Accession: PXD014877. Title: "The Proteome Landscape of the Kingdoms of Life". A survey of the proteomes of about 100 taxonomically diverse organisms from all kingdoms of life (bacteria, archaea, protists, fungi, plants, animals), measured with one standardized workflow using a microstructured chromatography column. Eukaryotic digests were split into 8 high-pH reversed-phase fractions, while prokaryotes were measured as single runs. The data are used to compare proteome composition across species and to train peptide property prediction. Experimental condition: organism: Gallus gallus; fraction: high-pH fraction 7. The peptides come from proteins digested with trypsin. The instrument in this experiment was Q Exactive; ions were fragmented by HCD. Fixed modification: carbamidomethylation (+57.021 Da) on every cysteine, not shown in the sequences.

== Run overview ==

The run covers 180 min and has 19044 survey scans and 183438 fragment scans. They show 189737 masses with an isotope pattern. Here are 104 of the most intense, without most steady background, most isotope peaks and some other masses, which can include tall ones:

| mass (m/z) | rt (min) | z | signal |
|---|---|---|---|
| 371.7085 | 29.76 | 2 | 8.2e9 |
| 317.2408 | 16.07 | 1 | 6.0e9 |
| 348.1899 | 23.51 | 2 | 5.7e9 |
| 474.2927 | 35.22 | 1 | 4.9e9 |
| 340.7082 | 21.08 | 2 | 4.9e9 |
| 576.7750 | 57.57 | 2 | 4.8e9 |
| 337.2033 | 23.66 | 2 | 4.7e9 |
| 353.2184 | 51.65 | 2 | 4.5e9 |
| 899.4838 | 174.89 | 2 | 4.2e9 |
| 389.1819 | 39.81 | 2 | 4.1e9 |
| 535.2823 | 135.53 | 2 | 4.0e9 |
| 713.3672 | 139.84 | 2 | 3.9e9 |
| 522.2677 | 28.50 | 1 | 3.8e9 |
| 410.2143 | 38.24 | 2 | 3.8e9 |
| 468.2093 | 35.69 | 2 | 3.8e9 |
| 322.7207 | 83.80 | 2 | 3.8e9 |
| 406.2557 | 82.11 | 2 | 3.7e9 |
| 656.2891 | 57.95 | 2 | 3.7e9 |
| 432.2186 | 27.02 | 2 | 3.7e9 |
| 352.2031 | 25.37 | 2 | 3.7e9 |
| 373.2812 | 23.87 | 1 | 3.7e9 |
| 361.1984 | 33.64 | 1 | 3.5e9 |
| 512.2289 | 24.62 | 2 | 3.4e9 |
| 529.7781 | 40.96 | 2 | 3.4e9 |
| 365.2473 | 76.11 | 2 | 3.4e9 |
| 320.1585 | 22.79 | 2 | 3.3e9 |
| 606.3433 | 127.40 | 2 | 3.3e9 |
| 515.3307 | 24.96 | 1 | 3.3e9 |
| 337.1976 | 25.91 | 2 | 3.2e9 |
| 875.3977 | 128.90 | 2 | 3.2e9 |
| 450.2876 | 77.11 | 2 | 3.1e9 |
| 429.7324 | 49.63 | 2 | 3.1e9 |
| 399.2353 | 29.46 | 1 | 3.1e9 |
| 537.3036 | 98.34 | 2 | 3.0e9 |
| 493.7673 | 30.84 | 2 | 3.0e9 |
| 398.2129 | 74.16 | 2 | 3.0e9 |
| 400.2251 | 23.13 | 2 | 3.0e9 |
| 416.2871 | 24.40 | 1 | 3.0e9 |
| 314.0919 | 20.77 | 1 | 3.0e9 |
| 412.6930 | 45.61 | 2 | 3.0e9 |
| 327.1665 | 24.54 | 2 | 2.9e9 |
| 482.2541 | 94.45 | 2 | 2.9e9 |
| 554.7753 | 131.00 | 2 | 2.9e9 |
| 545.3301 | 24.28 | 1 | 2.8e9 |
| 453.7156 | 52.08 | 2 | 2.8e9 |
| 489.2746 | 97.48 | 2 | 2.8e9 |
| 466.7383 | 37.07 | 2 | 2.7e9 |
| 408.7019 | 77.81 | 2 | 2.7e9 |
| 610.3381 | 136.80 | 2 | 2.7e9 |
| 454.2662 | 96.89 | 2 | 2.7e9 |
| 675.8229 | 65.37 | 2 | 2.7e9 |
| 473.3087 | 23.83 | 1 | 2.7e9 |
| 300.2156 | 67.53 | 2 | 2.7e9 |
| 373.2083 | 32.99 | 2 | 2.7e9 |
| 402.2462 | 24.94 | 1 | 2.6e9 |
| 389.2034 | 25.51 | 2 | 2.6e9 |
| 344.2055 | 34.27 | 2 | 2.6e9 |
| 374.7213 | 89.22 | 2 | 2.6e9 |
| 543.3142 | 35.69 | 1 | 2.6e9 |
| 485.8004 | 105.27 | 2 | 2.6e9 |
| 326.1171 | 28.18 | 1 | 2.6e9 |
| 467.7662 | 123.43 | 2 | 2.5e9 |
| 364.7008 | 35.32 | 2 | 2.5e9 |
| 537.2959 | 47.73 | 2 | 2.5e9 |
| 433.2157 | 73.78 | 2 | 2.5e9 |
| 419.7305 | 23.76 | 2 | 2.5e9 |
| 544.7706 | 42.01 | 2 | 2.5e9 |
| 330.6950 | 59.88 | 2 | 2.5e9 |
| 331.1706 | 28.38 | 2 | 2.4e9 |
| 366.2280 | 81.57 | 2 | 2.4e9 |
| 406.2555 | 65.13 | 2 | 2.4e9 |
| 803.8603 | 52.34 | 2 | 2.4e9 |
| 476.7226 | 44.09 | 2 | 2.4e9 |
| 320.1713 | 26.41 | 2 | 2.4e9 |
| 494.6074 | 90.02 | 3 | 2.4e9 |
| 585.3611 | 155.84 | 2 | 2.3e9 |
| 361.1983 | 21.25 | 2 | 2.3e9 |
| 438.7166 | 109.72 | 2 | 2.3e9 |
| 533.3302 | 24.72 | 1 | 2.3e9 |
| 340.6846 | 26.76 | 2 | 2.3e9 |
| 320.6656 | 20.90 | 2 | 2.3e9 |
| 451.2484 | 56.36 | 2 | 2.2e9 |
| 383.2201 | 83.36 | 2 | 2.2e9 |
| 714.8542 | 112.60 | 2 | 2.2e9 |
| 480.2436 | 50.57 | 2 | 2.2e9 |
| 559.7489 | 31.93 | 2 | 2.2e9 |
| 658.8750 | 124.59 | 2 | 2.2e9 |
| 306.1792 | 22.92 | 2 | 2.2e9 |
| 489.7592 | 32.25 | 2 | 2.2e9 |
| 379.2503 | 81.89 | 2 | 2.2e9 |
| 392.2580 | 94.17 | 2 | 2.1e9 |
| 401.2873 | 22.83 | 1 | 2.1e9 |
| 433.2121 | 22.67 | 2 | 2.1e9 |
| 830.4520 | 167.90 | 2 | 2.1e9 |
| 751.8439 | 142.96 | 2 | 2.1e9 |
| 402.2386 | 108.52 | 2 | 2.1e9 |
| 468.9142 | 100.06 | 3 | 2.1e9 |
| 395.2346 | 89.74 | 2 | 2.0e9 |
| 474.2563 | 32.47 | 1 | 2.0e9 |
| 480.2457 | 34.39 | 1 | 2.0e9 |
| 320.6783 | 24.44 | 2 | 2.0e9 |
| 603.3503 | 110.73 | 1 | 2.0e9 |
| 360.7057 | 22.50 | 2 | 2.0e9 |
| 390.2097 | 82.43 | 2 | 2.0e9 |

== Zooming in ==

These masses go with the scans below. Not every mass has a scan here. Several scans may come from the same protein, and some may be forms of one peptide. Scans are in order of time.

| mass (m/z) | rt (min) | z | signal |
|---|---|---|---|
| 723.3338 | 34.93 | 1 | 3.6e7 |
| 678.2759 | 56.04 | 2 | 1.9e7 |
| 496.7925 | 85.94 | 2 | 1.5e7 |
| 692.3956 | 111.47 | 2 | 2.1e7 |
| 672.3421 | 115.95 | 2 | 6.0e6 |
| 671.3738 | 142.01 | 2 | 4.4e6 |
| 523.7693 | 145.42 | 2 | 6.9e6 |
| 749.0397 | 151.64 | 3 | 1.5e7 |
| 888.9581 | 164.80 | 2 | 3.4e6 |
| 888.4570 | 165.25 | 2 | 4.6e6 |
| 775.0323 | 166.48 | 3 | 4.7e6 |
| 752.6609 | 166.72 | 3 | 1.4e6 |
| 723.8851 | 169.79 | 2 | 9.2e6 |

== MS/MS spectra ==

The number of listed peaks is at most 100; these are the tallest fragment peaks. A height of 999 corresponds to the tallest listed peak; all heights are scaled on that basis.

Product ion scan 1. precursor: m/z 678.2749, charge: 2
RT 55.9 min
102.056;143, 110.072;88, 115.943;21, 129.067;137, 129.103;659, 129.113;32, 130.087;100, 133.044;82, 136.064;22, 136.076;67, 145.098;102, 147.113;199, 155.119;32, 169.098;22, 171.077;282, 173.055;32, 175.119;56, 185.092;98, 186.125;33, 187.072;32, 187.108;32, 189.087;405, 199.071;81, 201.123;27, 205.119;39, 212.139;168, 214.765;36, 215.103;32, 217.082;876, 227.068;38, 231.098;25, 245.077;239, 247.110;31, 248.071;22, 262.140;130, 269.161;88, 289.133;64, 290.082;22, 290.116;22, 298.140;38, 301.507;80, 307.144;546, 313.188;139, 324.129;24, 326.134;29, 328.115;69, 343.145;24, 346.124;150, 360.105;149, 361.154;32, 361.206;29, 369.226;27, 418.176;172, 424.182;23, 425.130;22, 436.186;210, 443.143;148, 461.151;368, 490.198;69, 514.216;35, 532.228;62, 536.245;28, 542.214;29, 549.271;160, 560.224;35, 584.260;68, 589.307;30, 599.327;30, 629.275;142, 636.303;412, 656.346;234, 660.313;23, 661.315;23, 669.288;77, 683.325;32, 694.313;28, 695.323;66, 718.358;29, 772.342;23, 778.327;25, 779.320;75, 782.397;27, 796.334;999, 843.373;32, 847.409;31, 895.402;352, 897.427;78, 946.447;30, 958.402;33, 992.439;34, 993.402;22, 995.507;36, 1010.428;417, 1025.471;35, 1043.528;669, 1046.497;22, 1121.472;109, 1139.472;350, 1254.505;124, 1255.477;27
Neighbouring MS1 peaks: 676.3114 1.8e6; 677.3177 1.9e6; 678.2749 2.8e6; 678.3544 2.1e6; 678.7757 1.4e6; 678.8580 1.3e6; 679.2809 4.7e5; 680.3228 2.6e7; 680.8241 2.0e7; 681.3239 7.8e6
Annotated peaks: y1 at 147.113 | y2 at 307.144 | y3 at 436.186 | y4 at 549.271 | y5 at 636.303 | y6 at 796.334 | y7 at 895.402 | y8 at 1010.428 | y9 at 1139.472 | y10 at 1254.505 | b2 at 217.082 | b3 at 346.124 | b4 at 461.151 | b5 at 560.224 | y1-H2O at 129.103 | y1-NH3 at 130.087 | y2-H2O at 289.133 | y2-NH3 at 290.116 | y3-H2O at 418.176 | y6-H2O at 778.327 | y8-NH3 at 993.402 | b2-H2O at 199.071 | b3-H2O at 328.115 | b4-H2O at 443.143 | b5-H2O at 542.214 | a2 at 189.087 | a5 at 532.228 | internal DV-CO at 187.108 | internal SL at 201.123 | internal DV at 215.103 | internal DE-H2O at 227.068 | internal DE at 245.077 | internal CS at 248.071 | internal EC at 290.082 | internal CSL-H2O at 343.145 | internal DED at 360.105 | internal CSL at 361.154 | internal CSLE at 490.198 | immonium E at 102.056 | immonium C(cam) at 133.044
Candidate sequences:
1. TDEDVCSLECK (almost certain)

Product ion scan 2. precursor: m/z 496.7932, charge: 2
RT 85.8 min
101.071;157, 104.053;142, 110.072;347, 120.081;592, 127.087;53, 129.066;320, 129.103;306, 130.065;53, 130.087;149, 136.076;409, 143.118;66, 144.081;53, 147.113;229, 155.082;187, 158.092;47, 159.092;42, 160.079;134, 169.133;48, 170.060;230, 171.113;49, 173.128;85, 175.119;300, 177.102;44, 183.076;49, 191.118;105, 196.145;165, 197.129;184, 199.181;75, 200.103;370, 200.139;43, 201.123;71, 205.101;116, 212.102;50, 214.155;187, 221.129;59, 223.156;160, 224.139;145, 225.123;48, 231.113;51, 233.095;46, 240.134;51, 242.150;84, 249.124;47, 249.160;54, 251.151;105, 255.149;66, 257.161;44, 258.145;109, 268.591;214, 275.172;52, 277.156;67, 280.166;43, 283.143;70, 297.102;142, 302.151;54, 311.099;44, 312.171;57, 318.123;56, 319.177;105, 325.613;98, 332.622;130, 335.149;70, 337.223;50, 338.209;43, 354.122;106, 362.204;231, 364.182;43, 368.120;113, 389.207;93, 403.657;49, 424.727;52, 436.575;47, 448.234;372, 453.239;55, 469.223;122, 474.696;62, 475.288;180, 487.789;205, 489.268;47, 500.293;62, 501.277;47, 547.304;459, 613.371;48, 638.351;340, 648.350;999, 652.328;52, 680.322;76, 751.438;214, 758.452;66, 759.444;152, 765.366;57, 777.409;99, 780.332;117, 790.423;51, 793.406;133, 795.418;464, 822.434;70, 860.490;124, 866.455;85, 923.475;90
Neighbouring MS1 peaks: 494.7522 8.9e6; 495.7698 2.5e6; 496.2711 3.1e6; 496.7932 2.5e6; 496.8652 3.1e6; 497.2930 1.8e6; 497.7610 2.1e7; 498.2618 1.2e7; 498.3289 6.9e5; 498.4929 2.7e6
Annotated peaks: y1 at 147.113 | y2 at 275.172 | y3 at 362.204 | y4 at 475.288 | y5 at 638.351 | y6 at 751.438 | b2 at 242.150 | y1-H2O at 129.103 | y1-NH3 at 130.087 | y2-H2O at 257.161 | y2-NH3 at 258.145 | b2-H2O at 224.139 | b2-NH3 at 225.123 | b3-H2O at 337.223 | b3-NH3 at 338.209 | b4-NH3 at 501.277 | b5-H2O at 613.371 | a1 at 101.071 | a2 at 214.155 | parent-H2O++ at 487.789 | immonium Y at 136.076
Candidate sequences:
1. QLIYLSQK (almost certain)
Looks chimeric with: AGAFTVICR/2 at m/z 497.76, with b2 at 129.066 | y1 at 175.119 | b3 at 200.103 | y2 at 335.149 | y3 at 448.234 | y4 at 547.304 | y5 at 648.350 | y6 at 795.418 | y7 at 866.455 | y8 at 923.475

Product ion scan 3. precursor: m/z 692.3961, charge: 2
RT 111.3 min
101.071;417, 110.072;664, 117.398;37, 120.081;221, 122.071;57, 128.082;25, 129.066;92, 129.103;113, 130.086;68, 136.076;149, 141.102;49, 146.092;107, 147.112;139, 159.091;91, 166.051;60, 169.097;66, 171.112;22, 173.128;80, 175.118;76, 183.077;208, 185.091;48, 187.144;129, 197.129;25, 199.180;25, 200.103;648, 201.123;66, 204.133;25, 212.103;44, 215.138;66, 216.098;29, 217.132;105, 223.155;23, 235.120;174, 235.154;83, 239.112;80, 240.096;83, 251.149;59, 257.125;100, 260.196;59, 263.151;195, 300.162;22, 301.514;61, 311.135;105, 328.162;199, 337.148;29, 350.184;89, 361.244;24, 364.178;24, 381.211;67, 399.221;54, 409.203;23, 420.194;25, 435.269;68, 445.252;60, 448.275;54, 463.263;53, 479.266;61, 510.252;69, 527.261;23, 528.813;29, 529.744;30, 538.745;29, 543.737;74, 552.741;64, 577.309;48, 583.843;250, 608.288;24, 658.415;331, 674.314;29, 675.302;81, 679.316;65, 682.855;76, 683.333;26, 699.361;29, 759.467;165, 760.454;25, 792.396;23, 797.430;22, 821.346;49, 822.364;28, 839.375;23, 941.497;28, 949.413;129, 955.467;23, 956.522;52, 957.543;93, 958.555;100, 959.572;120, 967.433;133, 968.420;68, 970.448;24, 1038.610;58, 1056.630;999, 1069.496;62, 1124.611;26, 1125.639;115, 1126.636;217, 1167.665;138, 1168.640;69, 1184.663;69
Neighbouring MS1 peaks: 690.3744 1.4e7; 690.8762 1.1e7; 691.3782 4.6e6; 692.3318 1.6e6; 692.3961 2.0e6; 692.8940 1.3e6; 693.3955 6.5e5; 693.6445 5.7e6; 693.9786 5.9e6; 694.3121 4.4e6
Annotated peaks: y1 at 147.112 | y2 at 260.196 | y3 at 361.244 | y4 at 448.275 | y6 at 658.415 | y7 at 759.467 | y9 at 959.572 | y10 at 1056.630 | y10++ at 528.813 | b2 at 200.103 | b3 at 328.162 | y1-H2O at 129.103 | y1-NH3 at 130.086 | y10-H2O at 1038.610 | y11-NH3 at 1167.665 | y11-H2O++ at 583.843 | b2-NH3 at 183.077 | b3-NH3 at 311.135 | a3 at 300.162 | internal PSLT at 399.221 | immonium Q at 101.071
Candidate sequences:
1. AQQPSLTPLSTIK (almost certain)

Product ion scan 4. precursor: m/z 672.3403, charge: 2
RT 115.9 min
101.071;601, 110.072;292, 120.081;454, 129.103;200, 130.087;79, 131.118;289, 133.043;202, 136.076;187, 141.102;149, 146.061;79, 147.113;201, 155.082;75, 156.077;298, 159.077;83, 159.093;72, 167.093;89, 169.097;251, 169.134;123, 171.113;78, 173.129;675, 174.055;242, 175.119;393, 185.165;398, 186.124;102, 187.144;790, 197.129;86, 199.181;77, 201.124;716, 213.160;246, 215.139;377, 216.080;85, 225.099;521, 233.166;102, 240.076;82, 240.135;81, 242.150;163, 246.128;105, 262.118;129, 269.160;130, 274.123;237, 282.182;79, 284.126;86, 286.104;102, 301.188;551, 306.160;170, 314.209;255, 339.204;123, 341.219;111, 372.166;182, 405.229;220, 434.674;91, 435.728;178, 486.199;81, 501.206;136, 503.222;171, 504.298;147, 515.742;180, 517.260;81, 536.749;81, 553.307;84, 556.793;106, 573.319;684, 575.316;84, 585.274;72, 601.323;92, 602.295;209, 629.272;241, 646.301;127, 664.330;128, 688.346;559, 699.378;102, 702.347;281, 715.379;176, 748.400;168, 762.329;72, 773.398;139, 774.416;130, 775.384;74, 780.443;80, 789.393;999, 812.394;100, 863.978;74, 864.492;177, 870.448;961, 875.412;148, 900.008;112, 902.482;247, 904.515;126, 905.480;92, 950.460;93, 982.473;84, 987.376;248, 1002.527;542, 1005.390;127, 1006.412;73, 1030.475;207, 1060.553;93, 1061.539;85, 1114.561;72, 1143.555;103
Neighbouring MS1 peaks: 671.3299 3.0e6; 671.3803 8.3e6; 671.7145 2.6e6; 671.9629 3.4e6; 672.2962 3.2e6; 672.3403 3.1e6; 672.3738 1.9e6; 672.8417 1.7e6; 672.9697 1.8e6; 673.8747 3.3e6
Annotated peaks: y1 at 175.119 | y2 at 306.160 | y3 at 405.229 | y4 at 504.298 | y9 at 1143.555 | b2 at 201.124 | b5 at 646.301 | b3-H2O at 282.182 | a2 at 173.129 | immonium H at 110.072 | immonium C(cam) at 133.043 | immonium W at 159.093
Candidate sequences:
1. LSVCWGHVVMR (about even)
Looks chimeric with: VLQPIQFTDPGK/2 at m/z 671.87, with y1 at 147.113 | b2 at 213.160 | y3 at 301.188 | b3 at 341.219 | y5 at 517.260 | y6 at 664.330 | y8 at 905.480 | y9 at 1002.527

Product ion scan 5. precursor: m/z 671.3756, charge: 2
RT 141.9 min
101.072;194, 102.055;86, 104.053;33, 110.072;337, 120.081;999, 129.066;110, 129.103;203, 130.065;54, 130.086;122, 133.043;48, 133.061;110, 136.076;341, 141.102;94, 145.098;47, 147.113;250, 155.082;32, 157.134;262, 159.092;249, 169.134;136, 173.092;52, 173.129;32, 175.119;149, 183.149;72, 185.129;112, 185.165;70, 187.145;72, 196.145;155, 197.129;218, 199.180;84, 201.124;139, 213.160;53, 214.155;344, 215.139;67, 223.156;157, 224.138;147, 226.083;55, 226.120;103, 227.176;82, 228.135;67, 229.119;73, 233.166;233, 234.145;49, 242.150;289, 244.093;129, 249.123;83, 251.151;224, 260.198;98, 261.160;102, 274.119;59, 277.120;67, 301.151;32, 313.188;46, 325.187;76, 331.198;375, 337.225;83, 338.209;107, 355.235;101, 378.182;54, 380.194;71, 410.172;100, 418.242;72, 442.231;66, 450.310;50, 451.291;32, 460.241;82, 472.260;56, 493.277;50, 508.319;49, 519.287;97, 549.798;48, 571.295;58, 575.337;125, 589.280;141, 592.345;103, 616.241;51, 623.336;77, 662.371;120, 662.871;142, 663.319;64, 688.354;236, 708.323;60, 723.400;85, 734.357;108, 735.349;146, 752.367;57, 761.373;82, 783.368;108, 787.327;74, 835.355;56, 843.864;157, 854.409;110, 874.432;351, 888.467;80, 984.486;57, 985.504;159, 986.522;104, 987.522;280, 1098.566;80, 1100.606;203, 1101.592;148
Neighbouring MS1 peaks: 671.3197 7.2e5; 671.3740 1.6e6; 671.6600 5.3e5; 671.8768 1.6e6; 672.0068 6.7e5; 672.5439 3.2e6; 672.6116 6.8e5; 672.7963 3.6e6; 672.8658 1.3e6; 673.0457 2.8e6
Annotated peaks: y1 at 147.113 | y2 at 234.145 | y3 at 331.198 | y4 at 460.241 | y5 at 589.280 | y6 at 688.354 | y7 at 874.432 | y8 at 987.522 | y9 at 1100.606 | b2 at 242.150 | b3 at 355.235 | y1-H2O at 129.103 | y1-NH3 at 130.086 | y3-H2O at 313.188 | y4-H2O at 442.231 | b2-H2O at 224.138 | b3-H2O at 337.225 | b3-NH3 at 338.209 | b4-H2O at 450.310 | b4-NH3 at 451.291 | a1 at 101.072 | a2 at 214.155 | parent-H2O++ at 662.371 | immonium E at 102.055 | immonium W at 159.092 | parent-H2O++ isotope at 662.871
Candidate sequences:
1. QIILWVEEPSK (almost certain)

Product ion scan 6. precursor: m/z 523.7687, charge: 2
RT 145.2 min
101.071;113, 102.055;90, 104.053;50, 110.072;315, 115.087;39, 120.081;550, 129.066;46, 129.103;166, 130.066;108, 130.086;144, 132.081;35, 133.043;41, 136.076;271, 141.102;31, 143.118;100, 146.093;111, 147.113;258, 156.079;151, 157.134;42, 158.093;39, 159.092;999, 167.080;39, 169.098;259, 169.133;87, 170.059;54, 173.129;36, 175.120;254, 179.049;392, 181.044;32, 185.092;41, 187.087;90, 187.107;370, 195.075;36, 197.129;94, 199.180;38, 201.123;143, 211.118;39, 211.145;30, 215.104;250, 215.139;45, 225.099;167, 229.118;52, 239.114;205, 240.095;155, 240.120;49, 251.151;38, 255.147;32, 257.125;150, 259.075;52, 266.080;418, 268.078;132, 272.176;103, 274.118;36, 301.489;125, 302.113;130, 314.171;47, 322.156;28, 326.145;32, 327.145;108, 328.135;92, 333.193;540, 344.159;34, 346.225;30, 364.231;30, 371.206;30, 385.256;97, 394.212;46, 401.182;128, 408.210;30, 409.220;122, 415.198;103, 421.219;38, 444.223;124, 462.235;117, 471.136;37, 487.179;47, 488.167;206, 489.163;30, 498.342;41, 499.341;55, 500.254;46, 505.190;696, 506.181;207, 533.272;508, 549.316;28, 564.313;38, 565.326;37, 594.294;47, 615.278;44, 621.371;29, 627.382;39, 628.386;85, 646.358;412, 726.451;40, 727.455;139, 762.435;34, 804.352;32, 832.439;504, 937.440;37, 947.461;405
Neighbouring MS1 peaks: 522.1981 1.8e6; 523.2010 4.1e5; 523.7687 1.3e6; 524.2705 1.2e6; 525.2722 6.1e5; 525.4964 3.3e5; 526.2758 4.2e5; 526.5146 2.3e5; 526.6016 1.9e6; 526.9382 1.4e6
Annotated peaks: y1 at 147.113 | y2 at 333.193 | y3 at 462.235 | y4 at 533.272 | y5 at 646.358 | y6 at 832.439 | y7 at 947.461 | b2 at 215.104 | b3 at 401.182 | y1-H2O at 129.103 | y1-NH3 at 130.086 | y3-H2O at 444.223 | y6-NH3++ at 408.210 | a2 at 187.107 | internal LAE at 314.171 | internal WLA at 371.206 | internal DWL at 415.198 | internal WLAE at 500.254 | immonium E at 102.055 | immonium W at 159.092
Candidate sequences:
1. VDWLAEWK (almost certain)

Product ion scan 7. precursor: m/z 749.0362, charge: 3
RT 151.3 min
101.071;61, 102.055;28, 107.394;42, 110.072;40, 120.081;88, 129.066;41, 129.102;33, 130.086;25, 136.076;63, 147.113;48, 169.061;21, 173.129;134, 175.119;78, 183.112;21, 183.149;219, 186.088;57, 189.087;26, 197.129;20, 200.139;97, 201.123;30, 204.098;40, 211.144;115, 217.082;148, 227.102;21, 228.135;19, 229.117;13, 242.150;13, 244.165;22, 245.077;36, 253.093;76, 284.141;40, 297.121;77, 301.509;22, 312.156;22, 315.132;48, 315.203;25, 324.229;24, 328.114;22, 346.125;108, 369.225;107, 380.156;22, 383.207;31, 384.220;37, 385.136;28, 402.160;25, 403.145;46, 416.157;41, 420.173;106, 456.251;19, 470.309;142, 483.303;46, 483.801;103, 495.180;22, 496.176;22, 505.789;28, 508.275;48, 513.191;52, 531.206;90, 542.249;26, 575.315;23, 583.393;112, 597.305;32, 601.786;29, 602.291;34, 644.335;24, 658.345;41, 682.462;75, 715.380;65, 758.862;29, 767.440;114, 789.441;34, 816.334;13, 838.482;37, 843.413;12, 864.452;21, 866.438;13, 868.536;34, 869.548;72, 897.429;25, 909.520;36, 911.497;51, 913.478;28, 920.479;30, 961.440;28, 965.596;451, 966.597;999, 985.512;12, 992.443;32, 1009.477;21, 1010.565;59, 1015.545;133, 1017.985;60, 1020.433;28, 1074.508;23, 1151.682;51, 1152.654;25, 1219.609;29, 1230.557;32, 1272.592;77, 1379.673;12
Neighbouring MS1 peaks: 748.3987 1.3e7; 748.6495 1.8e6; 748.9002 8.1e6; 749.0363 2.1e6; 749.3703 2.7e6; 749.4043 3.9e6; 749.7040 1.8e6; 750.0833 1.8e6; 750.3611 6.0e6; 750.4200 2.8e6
Annotated peaks: y1 at 147.113 | y5 at 575.315 | y7 at 789.441 | y9 at 1015.545 | y9++ at 508.275 | y12 at 1379.673 | y13++ at 758.862 | y16++ at 961.440 | y17++ at 1017.985 | y18++ at 1074.508 | b2 at 211.144 | b3 at 324.229 | b7 at 866.438 | b9++ at 542.249 | b10 at 1230.557 | y1-H2O at 129.102 | y1-NH3 at 130.086 | y17-NH3++ at 1009.477 | a2 at 183.149 | immonium E at 102.055 | immonium H at 110.072 | immonium F at 120.081
Candidate sequences:
1. PIIEFEHCGFPETLNSNLK (almost certain)

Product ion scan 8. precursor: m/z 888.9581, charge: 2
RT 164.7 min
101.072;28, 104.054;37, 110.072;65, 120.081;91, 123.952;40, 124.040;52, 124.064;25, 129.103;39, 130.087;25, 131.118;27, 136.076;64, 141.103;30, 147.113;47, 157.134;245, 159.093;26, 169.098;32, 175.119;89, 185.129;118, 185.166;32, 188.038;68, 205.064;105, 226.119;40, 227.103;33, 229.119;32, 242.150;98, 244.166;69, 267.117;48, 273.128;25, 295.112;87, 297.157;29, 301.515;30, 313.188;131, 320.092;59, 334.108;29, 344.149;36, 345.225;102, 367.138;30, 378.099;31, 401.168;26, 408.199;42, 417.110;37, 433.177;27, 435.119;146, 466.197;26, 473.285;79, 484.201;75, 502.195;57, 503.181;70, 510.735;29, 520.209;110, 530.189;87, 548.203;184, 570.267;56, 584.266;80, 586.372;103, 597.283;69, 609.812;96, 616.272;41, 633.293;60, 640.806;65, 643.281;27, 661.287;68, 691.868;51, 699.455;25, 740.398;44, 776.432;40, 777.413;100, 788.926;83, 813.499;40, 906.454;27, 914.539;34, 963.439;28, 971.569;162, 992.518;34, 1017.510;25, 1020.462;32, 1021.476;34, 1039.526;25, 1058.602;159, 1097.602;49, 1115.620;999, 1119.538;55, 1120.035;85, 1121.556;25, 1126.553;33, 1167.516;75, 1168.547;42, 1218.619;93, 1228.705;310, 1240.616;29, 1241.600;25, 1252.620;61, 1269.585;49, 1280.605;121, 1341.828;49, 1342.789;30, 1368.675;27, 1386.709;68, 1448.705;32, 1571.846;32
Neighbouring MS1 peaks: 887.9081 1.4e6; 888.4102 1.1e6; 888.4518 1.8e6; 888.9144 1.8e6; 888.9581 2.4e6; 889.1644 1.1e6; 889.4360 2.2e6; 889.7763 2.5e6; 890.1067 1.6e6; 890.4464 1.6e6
Annotated peaks: y1 at 175.119 | y3 at 345.225 | y4 at 473.285 | y5 at 586.372 | y6 at 699.455 | y7 at 813.499 | y8 at 914.539 | y9 at 971.569 | y10 at 1058.602 | y11 at 1115.620 | y12 at 1228.705 | y15 at 1571.846 | b2 at 205.064 | b3 at 320.092 | b4 at 435.119 | b5 at 548.203 | b6 at 661.287 | y11-H2O at 1097.602 | y15-H2O++ at 777.413 | b4-H2O at 417.110 | b5-H2O at 530.189 | b6-H2O at 643.281 | a5 at 520.209 | a6 at 633.293 | internal DL at 229.119 | internal LQ at 242.150 | internal DDL at 344.149 | internal M(+15.99)DD at 378.099 | immonium Q at 101.072 | immonium M at 104.054
Candidate sequences:
1. GM(+15.99)DDLIGSGTNILQGLR as its M+1 isotope (highly likely)

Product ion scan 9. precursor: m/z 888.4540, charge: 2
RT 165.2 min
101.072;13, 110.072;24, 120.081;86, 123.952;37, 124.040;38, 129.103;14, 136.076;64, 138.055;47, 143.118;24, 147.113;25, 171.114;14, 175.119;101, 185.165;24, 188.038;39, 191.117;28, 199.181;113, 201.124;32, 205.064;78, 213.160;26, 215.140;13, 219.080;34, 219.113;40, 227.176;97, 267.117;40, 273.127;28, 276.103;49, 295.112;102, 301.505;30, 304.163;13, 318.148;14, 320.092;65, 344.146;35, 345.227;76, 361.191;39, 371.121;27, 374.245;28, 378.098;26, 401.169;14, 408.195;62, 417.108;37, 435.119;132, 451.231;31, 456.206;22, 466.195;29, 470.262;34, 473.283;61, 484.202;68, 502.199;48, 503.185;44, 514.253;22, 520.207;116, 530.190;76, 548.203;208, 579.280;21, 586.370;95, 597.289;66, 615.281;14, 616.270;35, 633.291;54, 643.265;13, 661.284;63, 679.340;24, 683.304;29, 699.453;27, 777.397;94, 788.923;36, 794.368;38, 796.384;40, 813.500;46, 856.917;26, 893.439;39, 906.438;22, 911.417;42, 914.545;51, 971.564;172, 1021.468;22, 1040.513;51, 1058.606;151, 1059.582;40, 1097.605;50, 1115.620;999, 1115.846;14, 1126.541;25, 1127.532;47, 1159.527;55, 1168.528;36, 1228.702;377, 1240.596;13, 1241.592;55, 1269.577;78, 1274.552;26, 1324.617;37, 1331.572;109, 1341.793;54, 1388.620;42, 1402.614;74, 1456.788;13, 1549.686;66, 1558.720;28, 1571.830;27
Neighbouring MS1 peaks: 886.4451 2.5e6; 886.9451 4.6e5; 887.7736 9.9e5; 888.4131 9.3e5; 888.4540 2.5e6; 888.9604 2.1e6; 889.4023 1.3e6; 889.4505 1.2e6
Annotated peaks: y1 at 175.119 | y3 at 345.227 | y4 at 473.283 | y5 at 586.370 | y6 at 699.453 | y7 at 813.500 | y8 at 914.545 | y9 at 971.564 | y10 at 1058.606 | y11 at 1115.620 | y12 at 1228.702 | y13 at 1341.793 | y15 at 1571.830 | b2 at 205.064 | b3 at 320.092 | b4 at 435.119 | b5 at 548.203 | b6 at 661.284 | y11-H2O at 1097.605 | b4-CH4SO at 371.121 | b4-H2O at 417.108 | b5-CH4SO at 484.202 | b5-H2O at 530.190 | b6-CH4SO at 597.289 | b12-CH4SO at 1126.541 | a5 at 520.207 | a6 at 633.291 | internal IG-CO at 143.118 | internal IG at 171.114 | internal LI-CO at 199.181 | internal LI at 227.176 | internal DDL at 344.146 | internal M(+15.99)DD at 378.098 | immonium Q at 101.072
Candidate sequences:
1. GM(+15.99)DDLIGSGTNILQGLR (almost certain)

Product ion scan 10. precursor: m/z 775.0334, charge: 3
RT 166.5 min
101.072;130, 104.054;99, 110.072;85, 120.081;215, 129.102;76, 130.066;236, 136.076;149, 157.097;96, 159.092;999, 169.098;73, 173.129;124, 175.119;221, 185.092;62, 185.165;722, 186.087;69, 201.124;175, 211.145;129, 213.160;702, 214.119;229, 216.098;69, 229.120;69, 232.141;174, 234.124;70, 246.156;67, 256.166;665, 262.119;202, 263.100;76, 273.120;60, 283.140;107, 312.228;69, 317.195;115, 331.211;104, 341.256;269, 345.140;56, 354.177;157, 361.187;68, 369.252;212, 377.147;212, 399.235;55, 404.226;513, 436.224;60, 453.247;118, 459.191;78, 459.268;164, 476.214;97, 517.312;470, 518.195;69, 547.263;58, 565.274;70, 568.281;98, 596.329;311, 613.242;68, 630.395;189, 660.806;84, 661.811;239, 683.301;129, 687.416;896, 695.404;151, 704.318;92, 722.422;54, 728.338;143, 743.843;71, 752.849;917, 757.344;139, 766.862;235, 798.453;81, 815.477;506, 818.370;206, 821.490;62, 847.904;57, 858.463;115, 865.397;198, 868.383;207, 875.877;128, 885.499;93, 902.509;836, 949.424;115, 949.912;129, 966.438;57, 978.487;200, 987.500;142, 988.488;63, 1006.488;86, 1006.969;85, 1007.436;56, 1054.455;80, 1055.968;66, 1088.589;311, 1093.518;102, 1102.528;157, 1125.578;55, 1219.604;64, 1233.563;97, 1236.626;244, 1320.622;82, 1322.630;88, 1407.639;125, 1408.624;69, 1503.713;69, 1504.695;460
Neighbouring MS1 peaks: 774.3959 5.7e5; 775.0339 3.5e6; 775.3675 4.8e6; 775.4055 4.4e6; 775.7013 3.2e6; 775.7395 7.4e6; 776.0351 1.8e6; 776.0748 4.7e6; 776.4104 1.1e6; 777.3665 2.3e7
Annotated peaks: y1 at 175.119 | y2 at 232.141 | y3 at 331.211 | y4 at 459.268 | y5 at 596.329 | y6 at 695.404 | y7 at 858.463 | y8 at 987.500 | y9 at 1102.528 | y10 at 1233.563 | y11 at 1320.622 | y11++ at 660.806 | y12 at 1407.639 | y12++ at 704.318 | y13 at 1504.695 | y13++ at 752.849 | y14++ at 818.370 | y15++ at 875.877 | y16++ at 949.424 | y18++ at 1055.968 | b2 at 213.160 | b3 at 312.228 | y13-H2O++ at 743.843 | a2 at 185.165 | internal VNF at 361.187 | internal NFD at 377.147 | internal VNFD at 476.214 | internal PSSMD at 518.195 | immonium Q at 101.072 | immonium M at 104.054 | immonium H at 110.072 | immonium F at 120.081 | immonium Y at 136.076
Candidate sequences:
1. LVVNFDMPSSMDEYVHQVGR (almost certain)

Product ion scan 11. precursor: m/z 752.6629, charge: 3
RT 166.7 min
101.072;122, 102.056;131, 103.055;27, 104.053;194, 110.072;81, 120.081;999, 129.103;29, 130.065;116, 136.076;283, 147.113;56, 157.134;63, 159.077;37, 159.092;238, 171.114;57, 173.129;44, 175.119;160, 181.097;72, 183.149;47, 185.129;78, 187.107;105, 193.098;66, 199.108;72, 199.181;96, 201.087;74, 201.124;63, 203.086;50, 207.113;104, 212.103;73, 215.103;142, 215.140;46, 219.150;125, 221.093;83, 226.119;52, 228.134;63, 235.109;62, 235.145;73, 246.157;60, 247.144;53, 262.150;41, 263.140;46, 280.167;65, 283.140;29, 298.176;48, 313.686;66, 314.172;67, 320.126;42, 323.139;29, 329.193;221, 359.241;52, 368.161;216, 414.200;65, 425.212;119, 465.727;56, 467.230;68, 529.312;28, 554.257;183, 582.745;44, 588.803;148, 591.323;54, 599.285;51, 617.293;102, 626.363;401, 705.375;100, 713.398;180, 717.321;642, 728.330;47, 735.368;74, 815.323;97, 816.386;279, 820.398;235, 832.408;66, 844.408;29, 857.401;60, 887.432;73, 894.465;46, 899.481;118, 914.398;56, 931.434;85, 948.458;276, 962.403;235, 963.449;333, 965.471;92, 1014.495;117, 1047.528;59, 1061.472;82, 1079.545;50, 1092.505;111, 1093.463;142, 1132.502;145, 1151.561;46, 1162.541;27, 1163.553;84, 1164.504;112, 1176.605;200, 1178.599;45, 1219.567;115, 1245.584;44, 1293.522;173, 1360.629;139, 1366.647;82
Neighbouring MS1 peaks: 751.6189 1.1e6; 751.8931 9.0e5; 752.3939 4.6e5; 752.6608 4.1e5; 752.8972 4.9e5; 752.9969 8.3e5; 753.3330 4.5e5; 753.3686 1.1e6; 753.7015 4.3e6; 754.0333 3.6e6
Annotated peaks: y1 at 175.119 | y2 at 262.150 | y3 at 425.212 | y4 at 554.257 | y5 at 717.321 | y6 at 816.386 | y7 at 963.449 | y8 at 1092.505 | y9 at 1163.553 | b2 at 235.109 | b8 at 815.323 | b9 at 962.403 | b11++ at 582.745 | b12 at 1293.522 | a2 at 207.113 | immonium E at 102.056 | immonium M at 104.053 | immonium H at 110.072 | immonium F at 120.081 | immonium Y at 136.076
Candidate sequences:
1. SFEAGHDAFMAEFVYEYSR (almost certain)
Looks chimeric with: GYFVQPTVFGDVQDNMTIAR/3 at m/z 753.37, with b2 at 221.093 | y2 at 246.157 | y3 at 359.241 | b3 at 368.161 | b4 at 467.230 | y6 at 705.375 | y7 at 820.398 | y8 at 948.458 | y9 at 1047.528 | y11 at 1219.567 | y12 at 1366.647

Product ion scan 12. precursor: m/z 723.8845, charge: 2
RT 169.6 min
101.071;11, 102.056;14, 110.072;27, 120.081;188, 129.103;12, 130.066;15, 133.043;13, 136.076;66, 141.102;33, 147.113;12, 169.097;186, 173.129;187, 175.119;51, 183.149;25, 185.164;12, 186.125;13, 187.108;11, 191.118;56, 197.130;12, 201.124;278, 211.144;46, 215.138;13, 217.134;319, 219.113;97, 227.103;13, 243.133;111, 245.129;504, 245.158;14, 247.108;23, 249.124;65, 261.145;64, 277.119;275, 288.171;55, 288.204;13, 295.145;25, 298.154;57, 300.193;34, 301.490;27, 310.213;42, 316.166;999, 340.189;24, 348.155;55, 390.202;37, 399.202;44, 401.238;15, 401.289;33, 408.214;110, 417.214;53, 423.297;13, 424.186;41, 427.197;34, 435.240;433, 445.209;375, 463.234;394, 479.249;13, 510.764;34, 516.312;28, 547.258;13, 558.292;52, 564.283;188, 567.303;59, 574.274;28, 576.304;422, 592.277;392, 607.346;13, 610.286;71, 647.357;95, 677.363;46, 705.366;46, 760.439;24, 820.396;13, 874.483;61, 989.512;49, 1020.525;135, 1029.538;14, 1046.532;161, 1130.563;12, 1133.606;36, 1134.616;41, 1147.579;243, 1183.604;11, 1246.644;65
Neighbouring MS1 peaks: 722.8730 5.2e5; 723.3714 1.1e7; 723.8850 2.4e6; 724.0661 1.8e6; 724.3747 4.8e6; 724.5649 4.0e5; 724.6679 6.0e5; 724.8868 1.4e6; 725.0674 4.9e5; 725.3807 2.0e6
Annotated peaks: y1 at 175.119 | y2 at 288.204 | y3 at 401.289 | y4 at 516.312 | y5 at 647.357 | y6 at 760.439 | y7 at 874.483 | y8 at 989.512 | y9 at 1046.532 | y10 at 1147.579 | y11 at 1246.644 | b2 at 201.124 | b3 at 300.193 | b4 at 401.238 | y10-NH3 at 1130.563 | a2 at 173.129
Candidate sequences:
1. SLVTGDNIMDIIR (almost certain)

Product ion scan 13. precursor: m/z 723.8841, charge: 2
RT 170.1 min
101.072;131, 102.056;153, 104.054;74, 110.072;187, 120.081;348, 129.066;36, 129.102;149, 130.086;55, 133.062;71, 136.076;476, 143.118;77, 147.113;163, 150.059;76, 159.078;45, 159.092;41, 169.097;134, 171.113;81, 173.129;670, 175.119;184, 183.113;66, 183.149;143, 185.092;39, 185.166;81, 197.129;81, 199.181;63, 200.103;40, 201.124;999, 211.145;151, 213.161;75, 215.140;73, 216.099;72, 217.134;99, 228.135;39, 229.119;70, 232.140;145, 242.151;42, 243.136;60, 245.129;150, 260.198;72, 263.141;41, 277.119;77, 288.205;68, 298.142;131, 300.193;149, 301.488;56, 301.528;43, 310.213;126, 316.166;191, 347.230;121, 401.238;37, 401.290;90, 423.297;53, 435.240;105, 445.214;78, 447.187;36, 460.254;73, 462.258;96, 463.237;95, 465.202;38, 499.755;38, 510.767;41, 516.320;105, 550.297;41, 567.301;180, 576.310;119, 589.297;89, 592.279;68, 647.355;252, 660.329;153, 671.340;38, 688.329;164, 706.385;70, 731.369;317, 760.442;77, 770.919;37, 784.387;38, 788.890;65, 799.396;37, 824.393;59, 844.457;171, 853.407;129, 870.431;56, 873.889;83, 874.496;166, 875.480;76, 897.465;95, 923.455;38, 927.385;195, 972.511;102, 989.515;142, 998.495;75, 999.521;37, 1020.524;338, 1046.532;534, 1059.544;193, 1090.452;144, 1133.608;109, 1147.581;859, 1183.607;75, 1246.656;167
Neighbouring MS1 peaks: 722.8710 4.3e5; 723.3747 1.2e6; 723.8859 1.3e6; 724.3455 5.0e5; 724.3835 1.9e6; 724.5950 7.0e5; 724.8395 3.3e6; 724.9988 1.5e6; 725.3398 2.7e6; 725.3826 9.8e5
The same precursor as scan 12. Shared peaks include that scan's y4, y5, y6, y7, y8, y9, y10 and y11.
Annotated peaks: y1 at 175.119 | y2 at 288.205 | y3 at 401.290 | y4 at 516.320 | y5 at 647.355 | y6 at 760.442 | y7 at 874.496 | y8 at 989.515 | y9 at 1046.532 | y10 at 1147.581 | y11 at 1246.656 | b2 at 201.124 | b3 at 300.193 | b4 at 401.238 | b2-H2O at 183.113 | a2 at 173.129 | immonium M at 104.054
Candidate sequences:
1. SLVTGDNIMDIIR (almost certain)

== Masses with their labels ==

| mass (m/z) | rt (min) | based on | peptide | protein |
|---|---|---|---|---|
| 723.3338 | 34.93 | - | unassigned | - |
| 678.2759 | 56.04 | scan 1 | TDEDVCSLECK | DDX59 |
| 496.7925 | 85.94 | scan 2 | QLIYLSQK | ALB |
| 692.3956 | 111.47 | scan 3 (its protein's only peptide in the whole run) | AQQPSLTPLSTIK | Early growth response protein (Q5ZLU9) (rests on one peptide) |
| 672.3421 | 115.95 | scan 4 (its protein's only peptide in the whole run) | LSVCWGHVVMR (uncertain) | Chst11, if the peptide is right (rests on one peptide) |
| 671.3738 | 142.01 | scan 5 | QIILWVEEPSK | DDX59 |
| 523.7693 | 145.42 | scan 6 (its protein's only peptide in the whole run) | VDWLAEWK | NUDT9 (rests on one peptide) |
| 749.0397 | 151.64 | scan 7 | PIIEFEHCGFPETLNSNLK | DDX59 |
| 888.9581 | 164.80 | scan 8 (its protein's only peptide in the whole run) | GM(+15.99)DDLIGSGTNILQGLR as its M+1 isotope | GOSR2 (rests on one peptide) |
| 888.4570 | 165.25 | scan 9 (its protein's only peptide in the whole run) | GM(+15.99)DDLIGSGTNILQGLR | GOSR2 (rests on one peptide) |
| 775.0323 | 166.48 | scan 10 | LVVNFDMPSSMDEYVHQVGR | DDX59 |
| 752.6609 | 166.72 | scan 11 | SFEAGHDAFMAEFVYEYSR | ALB |
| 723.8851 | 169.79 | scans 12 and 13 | SLVTGDNIMDIIR | DDX59 |

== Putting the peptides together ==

- Scans 1, 5, 7, 10, 12 and 13: 5 peptides of RNA helicase (DDX59, A0A8V0YLH0). These scans cover residues 167-177, 247-265, 465-475, 562-581 and 644-656 of its 665 residues.
- Scans 2 and 11: 2 peptides of Albumin (ALB, P19121). These scans cover residues 243-250 and 346-364 of its 615 residues.